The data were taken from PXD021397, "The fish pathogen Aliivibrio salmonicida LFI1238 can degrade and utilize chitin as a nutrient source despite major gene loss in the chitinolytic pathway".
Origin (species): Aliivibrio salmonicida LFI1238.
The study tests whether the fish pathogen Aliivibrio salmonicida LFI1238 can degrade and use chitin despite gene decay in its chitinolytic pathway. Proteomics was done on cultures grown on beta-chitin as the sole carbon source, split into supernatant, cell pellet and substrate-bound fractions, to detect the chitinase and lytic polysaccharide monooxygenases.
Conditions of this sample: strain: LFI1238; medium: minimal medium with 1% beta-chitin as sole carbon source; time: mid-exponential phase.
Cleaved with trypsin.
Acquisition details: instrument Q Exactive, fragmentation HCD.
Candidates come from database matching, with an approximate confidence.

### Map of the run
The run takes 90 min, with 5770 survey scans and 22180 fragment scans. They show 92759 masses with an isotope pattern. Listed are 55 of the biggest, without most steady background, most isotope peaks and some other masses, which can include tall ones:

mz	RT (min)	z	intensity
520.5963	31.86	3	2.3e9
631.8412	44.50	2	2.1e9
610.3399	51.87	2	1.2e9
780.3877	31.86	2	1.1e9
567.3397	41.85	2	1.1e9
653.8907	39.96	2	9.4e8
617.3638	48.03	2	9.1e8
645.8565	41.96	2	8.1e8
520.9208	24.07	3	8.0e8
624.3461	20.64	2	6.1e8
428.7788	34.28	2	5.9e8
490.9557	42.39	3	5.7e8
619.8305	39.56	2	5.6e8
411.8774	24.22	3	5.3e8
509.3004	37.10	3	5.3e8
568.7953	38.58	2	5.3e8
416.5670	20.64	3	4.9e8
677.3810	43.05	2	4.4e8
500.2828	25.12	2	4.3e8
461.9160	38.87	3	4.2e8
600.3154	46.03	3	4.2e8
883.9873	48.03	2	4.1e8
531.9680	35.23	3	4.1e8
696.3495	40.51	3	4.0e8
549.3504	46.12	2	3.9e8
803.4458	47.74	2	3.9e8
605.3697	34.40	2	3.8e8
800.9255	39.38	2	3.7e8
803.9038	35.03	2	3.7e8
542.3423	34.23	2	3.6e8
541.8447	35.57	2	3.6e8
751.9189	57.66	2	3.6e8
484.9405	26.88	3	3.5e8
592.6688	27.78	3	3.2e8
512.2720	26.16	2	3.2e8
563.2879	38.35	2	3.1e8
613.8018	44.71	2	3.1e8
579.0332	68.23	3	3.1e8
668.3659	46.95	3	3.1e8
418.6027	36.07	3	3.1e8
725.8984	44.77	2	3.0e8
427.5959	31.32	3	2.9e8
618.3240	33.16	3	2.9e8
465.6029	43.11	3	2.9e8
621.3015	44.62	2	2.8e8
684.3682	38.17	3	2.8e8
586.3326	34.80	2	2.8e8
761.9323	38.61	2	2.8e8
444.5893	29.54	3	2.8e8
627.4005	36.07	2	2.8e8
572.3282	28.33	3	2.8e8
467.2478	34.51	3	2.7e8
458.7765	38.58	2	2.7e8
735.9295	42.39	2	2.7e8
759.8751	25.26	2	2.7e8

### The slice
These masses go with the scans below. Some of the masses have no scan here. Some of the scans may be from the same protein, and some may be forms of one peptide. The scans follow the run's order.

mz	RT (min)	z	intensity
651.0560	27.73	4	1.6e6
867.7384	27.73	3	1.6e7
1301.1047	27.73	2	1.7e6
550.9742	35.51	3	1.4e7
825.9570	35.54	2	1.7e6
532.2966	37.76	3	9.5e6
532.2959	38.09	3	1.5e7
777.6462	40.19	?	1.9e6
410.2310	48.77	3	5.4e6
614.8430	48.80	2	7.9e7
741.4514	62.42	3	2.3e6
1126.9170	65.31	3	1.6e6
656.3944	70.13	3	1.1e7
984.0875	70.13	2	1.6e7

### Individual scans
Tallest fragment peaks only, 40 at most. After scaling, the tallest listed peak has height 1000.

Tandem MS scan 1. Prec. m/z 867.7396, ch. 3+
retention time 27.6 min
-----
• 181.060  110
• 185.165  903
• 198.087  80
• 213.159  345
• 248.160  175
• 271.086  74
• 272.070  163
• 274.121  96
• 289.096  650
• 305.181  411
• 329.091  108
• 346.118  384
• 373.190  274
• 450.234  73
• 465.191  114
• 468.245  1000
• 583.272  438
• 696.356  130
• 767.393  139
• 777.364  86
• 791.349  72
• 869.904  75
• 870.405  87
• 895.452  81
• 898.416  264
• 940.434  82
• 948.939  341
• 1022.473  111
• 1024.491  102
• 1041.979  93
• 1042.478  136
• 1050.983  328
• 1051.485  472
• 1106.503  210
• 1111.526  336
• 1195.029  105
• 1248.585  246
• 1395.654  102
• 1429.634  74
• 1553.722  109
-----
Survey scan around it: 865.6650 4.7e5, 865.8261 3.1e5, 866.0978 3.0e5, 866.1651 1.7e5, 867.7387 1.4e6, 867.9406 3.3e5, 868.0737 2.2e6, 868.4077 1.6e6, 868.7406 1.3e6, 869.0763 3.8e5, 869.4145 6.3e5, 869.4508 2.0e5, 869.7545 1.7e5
Peptide call: VIC[+57.0215]QGFTGGQGTFHSEQAIDYGTK
Assignment confidence: 0.99
Labelled peaks: y2 = 248.160, y3 = 305.181, y4 = 468.245, y5 = 583.272, y6 = 696.356, y7 = 767.393, y8 = 895.452, y9 = 1024.491, y10 = 1111.526, y11 = 1248.585, y12 = 1395.654, y14 = 1553.722, y14^2 = 777.364, y16^2 = 869.904, y17^2 = 898.416, y18^2 = 948.939, y19^2 = 1022.473, y20^2 = 1050.983, y22^2 = 1195.029, b2 = 213.159, b3 = 373.190, y4-18 = 450.234, y18-17^2 = 940.434, y20-18^2 = 1041.979, y20-17^2 = 1042.478, y21-17^2 = 1106.503, a2 = 185.165, internal-IC[+57.0215] = 274.121, internal-C[+57.0215]Q = 289.096, internal-C[+57.0215]QG = 346.118, y16^2+i = 870.405, y20^2+i = 1051.485

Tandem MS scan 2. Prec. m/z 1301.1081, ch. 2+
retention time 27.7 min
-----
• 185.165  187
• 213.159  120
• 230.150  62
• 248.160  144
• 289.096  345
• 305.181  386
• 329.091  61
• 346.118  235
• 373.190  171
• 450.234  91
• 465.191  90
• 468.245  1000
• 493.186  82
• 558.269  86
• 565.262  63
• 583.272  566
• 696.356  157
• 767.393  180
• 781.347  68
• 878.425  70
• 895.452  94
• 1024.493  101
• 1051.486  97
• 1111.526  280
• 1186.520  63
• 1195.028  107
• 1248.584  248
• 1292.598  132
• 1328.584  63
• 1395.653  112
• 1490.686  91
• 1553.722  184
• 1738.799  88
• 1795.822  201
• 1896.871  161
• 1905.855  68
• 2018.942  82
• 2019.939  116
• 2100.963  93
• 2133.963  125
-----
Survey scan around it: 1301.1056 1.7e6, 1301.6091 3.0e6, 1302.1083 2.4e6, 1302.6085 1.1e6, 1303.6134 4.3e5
The same neutral mass as scan 1, at another charge and at about the same time. Shared peaks include that scan's y7, y8, y9, y10, y11, y12, y14 and y22^2.
Peptide call: VIC[+57.0215]QGFTGGQGTFHSEQAIDYGTK
Assignment confidence: 0.99
Labelled peaks: y2 = 248.160, y3 = 305.181, y4 = 468.245, y5 = 583.272, y6 = 696.356, y7 = 767.393, y8 = 895.452, y9 = 1024.493, y10 = 1111.526, y11 = 1248.584, y12 = 1395.653, y14 = 1553.722, y16 = 1738.799, y17 = 1795.822, y18 = 1896.871, y20 = 2100.963, y22^2 = 1195.028, b2 = 213.159, b3 = 373.190, b5 = 558.269, b14 = 1490.686, b18 = 1905.855, b19 = 2018.942, b20 = 2133.963, y2-18 = 230.150, y4-18 = 450.234, y5-18 = 565.262, y8-17 = 878.425, y22-17^2 = 1186.520, a2 = 185.165, prec-17^2 = 1292.598, internal-C[+57.0215]Q = 289.096, internal-C[+57.0215]QG = 346.118, internal-C[+57.0215]QGF = 493.186, b19+i = 2019.939

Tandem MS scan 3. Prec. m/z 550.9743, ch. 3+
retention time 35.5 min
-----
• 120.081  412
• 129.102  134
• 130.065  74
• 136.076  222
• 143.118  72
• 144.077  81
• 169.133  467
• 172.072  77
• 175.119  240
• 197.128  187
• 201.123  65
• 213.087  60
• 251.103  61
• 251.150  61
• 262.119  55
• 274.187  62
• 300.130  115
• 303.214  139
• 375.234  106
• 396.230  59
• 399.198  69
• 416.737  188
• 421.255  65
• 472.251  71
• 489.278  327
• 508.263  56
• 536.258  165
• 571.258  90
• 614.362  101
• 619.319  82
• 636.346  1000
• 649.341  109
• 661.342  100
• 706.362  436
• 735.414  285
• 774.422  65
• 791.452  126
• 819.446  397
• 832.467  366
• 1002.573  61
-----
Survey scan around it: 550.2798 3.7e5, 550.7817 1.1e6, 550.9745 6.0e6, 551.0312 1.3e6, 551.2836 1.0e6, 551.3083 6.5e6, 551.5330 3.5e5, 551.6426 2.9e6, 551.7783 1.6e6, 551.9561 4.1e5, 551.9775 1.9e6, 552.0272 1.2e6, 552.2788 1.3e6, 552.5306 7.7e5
Peptide call: [+57.0215]-GGQVHLGLPVFNTVR
Assignment confidence: 0.70
Labelled peaks: y1 = 175.119, y2 = 274.187, y3 = 375.234, y4 = 489.278, y5 = 636.346, y6 = 735.414, y7 = 832.467, y7^2 = 416.737, y9 = 1002.573, b2 = 172.072, b3 = 300.130, b4 = 399.198, b5 = 536.258, b6 = 649.341, b7 = 706.362, b8 = 819.446, y4-17 = 472.251, y5-17 = 619.319, a2 = 144.077, a5 = 508.263, a8 = 791.452, internal-PV-28 = 169.133, internal-PV = 197.128, internal-TV = 201.123, internal-HL = 251.150, internal-FN = 262.119, internal-HLGL = 421.255, imm(F) = 120.081

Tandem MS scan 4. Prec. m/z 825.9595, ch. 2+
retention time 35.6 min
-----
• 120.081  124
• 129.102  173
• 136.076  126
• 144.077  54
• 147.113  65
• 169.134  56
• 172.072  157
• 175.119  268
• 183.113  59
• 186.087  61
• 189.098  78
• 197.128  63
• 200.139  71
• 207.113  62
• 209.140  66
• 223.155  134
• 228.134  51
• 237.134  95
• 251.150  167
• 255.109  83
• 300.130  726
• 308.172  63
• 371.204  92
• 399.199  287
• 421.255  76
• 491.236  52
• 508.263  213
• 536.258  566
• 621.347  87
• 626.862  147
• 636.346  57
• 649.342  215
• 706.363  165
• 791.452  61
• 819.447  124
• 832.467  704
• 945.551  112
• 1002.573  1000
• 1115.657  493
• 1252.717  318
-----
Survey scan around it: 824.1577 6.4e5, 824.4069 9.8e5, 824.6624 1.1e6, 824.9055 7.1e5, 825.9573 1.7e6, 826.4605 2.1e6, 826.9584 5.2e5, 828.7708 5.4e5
Peptide call: [+57.0215]-GGQVHLGLPVFNTVR
Assignment confidence: 0.70
Labelled peaks: y1 = 175.119, y5 = 636.346, y7 = 832.467, y8 = 945.551, y9 = 1002.573, y10 = 1115.657, y11 = 1252.717, y11^2 = 626.862, b2 = 172.072, b3 = 300.130, b4 = 399.199, b5 = 536.258, b6 = 649.342, b7 = 706.363, b8 = 819.447, a2 = 144.077, a4 = 371.204, a5 = 508.263, a6 = 621.347, a8 = 791.452, internal-PV-28 = 169.134, internal-GQ = 186.087, internal-PV = 197.128, internal-QV-28 = 200.139, internal-VH-28 = 209.140, internal-HL-28 = 223.155, internal-QV = 228.134, internal-VH = 237.134, internal-HL = 251.150, internal-HLG = 308.172, internal-HLGL = 421.255, imm(F) = 120.081

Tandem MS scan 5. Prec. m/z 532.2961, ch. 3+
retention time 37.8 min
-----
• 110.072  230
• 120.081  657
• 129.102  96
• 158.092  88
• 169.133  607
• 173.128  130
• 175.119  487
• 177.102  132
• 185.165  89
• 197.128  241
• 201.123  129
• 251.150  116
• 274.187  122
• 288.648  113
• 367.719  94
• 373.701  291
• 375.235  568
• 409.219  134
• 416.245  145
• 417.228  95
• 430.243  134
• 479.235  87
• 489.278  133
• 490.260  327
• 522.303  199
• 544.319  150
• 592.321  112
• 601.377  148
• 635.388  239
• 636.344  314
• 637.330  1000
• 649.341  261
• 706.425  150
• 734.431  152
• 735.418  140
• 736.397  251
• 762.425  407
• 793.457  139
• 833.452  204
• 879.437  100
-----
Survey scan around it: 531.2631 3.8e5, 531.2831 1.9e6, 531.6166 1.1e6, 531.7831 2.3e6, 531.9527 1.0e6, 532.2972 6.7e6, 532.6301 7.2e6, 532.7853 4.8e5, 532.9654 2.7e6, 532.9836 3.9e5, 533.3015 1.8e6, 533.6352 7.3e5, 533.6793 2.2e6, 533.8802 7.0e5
Peptide call: GGQVHLGLPVFN[+0.9840]TVR
Assignment confidence: 0.98
Labelled peaks: y1 = 175.119, y2 = 274.187, y3 = 375.235, y4 = 490.260, y5 = 637.330, y6 = 736.397, y7 = 833.452, y7^2 = 417.228, b5 = 479.235, b6 = 592.321, b7 = 649.341, b8 = 762.425, b9^2 = 430.243, y1-17 = 158.092, a8 = 734.431, internal-PV-28 = 169.133, internal-TV-28 = 173.128, internal-PV = 197.128, internal-TV = 201.123, internal-HL = 251.150, imm(H) = 110.072, imm(F) = 120.081

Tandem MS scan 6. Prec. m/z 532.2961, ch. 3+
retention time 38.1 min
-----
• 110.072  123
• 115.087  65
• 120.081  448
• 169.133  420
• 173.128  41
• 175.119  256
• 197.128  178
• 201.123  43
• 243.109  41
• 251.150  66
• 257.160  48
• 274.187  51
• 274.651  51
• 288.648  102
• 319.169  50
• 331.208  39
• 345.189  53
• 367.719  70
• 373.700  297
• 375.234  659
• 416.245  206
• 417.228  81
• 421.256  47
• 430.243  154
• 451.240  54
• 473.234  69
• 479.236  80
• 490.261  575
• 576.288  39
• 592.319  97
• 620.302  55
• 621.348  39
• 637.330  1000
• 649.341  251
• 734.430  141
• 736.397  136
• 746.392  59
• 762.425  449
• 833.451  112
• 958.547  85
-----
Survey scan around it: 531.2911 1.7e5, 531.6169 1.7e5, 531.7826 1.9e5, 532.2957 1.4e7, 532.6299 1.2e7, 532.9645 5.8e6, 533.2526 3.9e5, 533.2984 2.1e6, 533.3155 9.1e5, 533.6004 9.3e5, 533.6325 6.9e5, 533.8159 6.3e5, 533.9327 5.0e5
The same precursor as scan 5 and at about the same time. The peaks in common include that scan's y1, y2, y3, y4, y5, y6, y7 and y7^2.
Peptide call: GGQVHLGLPVFN[+0.9840]TVR
Assignment confidence: 0.99
Labelled peaks: y1 = 175.119, y2 = 274.187, y3 = 375.234, y4 = 490.261, y5 = 637.330, y5^2 = 319.169, y6 = 736.397, y7 = 833.451, y7^2 = 417.228, b3 = 243.109, b5 = 479.236, b6 = 592.319, b7 = 649.341, b8 = 762.425, b9^2 = 430.243, b10 = 958.547, y2-17 = 257.160, y4-17 = 473.234, y5-17 = 620.302, a5 = 451.240, a7 = 621.348, a8 = 734.430, internal-PV-28 = 169.133, internal-TV-28 = 173.128, internal-PV = 197.128, internal-TV = 201.123, internal-HL = 251.150, internal-HLGL = 421.256, imm(H) = 110.072, imm(F) = 120.081

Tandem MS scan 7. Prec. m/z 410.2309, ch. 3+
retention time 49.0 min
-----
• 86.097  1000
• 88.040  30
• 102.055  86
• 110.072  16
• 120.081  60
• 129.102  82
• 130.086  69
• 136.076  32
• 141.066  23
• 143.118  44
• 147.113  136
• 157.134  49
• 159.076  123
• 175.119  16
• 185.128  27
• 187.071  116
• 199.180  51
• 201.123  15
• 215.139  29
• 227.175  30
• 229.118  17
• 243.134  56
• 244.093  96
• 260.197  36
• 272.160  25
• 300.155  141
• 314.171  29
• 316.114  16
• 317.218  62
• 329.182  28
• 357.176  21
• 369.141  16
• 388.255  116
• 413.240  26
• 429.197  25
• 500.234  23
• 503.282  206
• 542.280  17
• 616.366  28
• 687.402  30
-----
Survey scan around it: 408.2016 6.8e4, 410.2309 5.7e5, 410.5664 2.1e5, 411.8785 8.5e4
Peptide call: DAILEAIDAGIK
Assignment confidence: 0.99
Labelled peaks: y1 = 147.113, y2 = 260.197, y3 = 317.218, y4 = 388.255, y5 = 503.282, y6 = 616.366, y7 = 687.402, b2 = 187.071, b3 = 300.155, b4 = 413.240, b5 = 542.280, y1-18 = 129.102, y1-17 = 130.086, a1 = 88.040, a2 = 159.076, a3 = 272.160, internal-AI-28 = 157.134, internal-AI = 185.128, internal-IL-28 = 199.180, internal-ID-28 = 201.123, internal-LE-28 = 215.139, internal-IL = 227.175, internal-ID = 229.118, internal-LE = 243.134, internal-DAG = 244.093, internal-LEA = 314.171, internal-IDAG = 357.176, internal-EAID = 429.197, imm(L/I) = 86.097, imm(E) = 102.055

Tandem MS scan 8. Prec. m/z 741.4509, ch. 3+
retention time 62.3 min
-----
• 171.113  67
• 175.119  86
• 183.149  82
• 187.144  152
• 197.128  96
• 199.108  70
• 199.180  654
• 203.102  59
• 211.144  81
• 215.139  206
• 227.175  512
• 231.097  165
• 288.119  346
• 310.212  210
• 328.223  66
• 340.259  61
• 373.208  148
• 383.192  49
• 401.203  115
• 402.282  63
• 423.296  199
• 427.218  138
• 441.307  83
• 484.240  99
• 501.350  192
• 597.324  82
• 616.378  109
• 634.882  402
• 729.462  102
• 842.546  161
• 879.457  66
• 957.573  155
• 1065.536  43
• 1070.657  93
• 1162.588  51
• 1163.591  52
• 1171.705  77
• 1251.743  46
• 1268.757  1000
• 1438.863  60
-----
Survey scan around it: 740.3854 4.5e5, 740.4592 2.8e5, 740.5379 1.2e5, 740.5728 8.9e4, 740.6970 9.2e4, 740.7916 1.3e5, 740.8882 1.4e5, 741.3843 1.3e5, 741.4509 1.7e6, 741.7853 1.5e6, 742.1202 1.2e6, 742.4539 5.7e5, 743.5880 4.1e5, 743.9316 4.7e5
Peptide call: LIITITEGIPTLDLLDVKVR
Assignment confidence: 0.99
Labelled peaks: y1 = 175.119, y3 = 402.282, y4 = 501.350, y5 = 616.378, y6 = 729.462, y7 = 842.546, y8 = 957.573, y9 = 1070.657, y10 = 1171.705, y11 = 1268.757, y11^2 = 634.882, y13 = 1438.863, b2 = 227.175, b3 = 340.259, b4 = 441.307, b4-18 = 423.296, a2 = 199.180, internal-GI = 171.113, internal-IP-28 = 183.149, internal-IT-28 = 187.144, internal-IT-18 = 197.128, internal-PT = 199.108, internal-TE-28 = 203.102, internal-IP = 211.144, internal-IT = 215.139, internal-TE = 231.097, internal-TEG = 288.119, internal-IIT-18 = 310.212, internal-IIT = 328.223, internal-ITEG = 401.203, internal-PTLD = 427.218

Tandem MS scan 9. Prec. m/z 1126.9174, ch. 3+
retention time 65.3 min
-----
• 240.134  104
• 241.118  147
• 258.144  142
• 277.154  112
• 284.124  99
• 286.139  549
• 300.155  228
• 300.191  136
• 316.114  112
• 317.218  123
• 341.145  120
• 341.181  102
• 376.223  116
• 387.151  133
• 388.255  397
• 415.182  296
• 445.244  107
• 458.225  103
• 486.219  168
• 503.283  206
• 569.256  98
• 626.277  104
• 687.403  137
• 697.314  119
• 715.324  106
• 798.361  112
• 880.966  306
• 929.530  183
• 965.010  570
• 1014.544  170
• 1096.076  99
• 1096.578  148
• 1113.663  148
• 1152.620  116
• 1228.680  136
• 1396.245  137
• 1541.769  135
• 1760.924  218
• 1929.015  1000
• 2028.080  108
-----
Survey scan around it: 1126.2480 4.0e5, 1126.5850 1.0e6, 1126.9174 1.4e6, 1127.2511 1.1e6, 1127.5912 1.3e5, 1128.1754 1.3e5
Peptide call: DAVEATGATASVIYVPAPFC[+57.0215]KDAILEAIDAGIK at M+2
Assignment confidence: 0.99
Labelled peaks: y3 = 317.218, y4 = 388.255, y5 = 503.283, y7 = 687.403, y9 = 929.530, y12 = 1228.680, y16 = 1760.924, y16^2 = 880.966, y18 = 1929.015, y18^2 = 965.010, y19 = 2028.080, y19^2 = 1014.544, y20^2 = 1096.076, y21^2 = 1152.620, b3 = 286.139, b4 = 415.182, b5 = 486.219, b8 = 715.324, y3-17 = 300.191, b6-18 = 569.256, b7-18 = 626.277, b8-18 = 697.314, b9-18 = 798.361, a3 = 258.144, a5 = 458.225, internal-IY = 277.154, internal-AVE = 300.155, internal-VIY = 376.223, y20^2+i = 1096.578

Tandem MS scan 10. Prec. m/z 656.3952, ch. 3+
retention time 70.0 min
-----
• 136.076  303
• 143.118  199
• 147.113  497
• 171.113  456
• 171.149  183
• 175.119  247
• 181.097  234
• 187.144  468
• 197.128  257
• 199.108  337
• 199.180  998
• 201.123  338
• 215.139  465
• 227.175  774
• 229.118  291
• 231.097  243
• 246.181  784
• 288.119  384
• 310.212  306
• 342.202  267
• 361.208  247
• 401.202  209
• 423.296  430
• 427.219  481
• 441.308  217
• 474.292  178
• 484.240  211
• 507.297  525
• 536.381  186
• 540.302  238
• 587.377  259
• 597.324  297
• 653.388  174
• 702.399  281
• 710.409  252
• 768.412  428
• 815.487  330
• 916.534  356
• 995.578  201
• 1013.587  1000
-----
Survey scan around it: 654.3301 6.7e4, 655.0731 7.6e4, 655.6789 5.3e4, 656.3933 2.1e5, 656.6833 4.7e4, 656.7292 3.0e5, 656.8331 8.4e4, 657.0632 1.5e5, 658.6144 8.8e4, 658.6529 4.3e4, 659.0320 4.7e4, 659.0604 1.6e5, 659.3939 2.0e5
Relative to scan 8, the neutral mass is about 255.17 Da lighter. The peaks in common include that scan's b2 and b4. Moved by the same mass: scan 8's y3 to 147.113 (y1 here), y4 to 246.181 (y2 here), y5 to 361.208 (y3 here), y6 to 474.292 (y4 here), y7 to 587.377 (y5 here).
Peptide call: LIITITEGIPTLDLLDVK
Assignment confidence: 0.99
Labelled peaks: y1 = 147.113, y2 = 246.181, y3 = 361.208, y4 = 474.292, y5 = 587.377, y6 = 702.399, y7 = 815.487, y8 = 916.534, y9 = 1013.587, y9^2 = 507.297, b2 = 227.175, b4 = 441.308, y9-18 = 995.578, b4-18 = 423.296, b5-18 = 536.381, a2 = 199.180, internal-GI-28 = 143.118, internal-GI = 171.113, internal-PT-18 = 181.097, internal-IT-28 = 187.144, internal-IT-18 = 197.128, internal-PT = 199.108, internal-LD-28 = 201.123, internal-IT = 215.139, internal-LD = 229.118, internal-TE = 231.097, internal-TEG = 288.119, internal-LDL = 342.202, internal-ITEG = 401.202, internal-PTLD = 427.219, internal-PTLDL = 540.302, internal-PTLDLL = 653.388

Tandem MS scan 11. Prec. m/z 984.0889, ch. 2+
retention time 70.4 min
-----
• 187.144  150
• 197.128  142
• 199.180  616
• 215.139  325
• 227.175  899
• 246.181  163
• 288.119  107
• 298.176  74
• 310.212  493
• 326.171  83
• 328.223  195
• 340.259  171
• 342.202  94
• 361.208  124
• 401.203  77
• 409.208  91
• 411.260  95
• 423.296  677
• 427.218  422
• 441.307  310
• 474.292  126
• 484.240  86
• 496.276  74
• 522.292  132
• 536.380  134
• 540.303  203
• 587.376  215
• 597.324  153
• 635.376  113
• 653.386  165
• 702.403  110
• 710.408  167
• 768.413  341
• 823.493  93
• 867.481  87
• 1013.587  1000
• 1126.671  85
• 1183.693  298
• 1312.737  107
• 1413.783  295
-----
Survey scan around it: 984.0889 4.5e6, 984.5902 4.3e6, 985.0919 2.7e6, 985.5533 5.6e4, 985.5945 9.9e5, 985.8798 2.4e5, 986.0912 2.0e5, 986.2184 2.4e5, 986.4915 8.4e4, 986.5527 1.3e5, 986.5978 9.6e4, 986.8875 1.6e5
Same neutral mass as scan 10, at another charge and at about the same time. The peaks in common include scan 10's b2, b4, y2, y3, y4, y5, y6 and y9.
Peptide call: LIITITEGIPTLDLLDVK
Assignment confidence: 0.99
Labelled peaks: y2 = 246.181, y3 = 361.208, y4 = 474.292, y5 = 587.376, y6 = 702.403, y9 = 1013.587, y10 = 1126.671, y11 = 1183.693, y12 = 1312.737, y13 = 1413.783, b2 = 227.175, b3 = 340.259, b4 = 441.307, b4-18 = 423.296, b5-18 = 536.380, b8-18 = 823.493, a2 = 199.180, internal-IT-28 = 187.144, internal-IT-18 = 197.128, internal-IT = 215.139, internal-TEG = 288.119, internal-IIT-18 = 310.212, internal-IIT = 328.223, internal-LDL = 342.202, internal-ITEG = 401.203, internal-PTLD = 427.218, internal-PTLDL = 540.303, internal-PTLDLL = 653.386

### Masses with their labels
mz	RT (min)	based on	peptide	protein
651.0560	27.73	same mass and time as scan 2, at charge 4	VIC[+57.0215]QGFTGGQGTFHSEQAIDYGTK	sucD
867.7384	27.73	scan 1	VIC[+57.0215]QGFTGGQGTFHSEQAIDYGTK	sucD
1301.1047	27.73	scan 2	VIC[+57.0215]QGFTGGQGTFHSEQAIDYGTK	sucD
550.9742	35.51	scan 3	[+57.0215]-GGQVHLGLPVFNTVR (uncertain)	sucD, if the peptide is right
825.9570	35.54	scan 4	[+57.0215]-GGQVHLGLPVFNTVR (uncertain)	sucD, if the peptide is right
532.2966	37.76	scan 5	GGQVHLGLPVFN[+0.9840]TVR	sucD
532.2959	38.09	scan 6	GGQVHLGLPVFN[+0.9840]TVR	sucD
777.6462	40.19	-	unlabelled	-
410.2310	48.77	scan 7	DAILEAIDAGIK	sucD
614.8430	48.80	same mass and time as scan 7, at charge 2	DAILEAIDAGIK	sucD
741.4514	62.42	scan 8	LIITITEGIPTLDLLDVKVR	sucD
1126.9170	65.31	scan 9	DAVEATGATASVIYVPAPFC[+57.0215]KDAILEAIDAGIK at M+2	sucD
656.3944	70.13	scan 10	LIITITEGIPTLDLLDVK	sucD
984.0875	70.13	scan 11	LIITITEGIPTLDLLDVK	sucD

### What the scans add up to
- Scans 1, 2, 5, 6, 7, 8, 9, 10 and 11: 6 peptides of Succinate--CoA ligase [ADP-forming] subunit alpha (sucD, B6EHV7). These scans cover residues 11-34 and 44-111 of its 290 residues. Scans 3 and 4 may belong here too.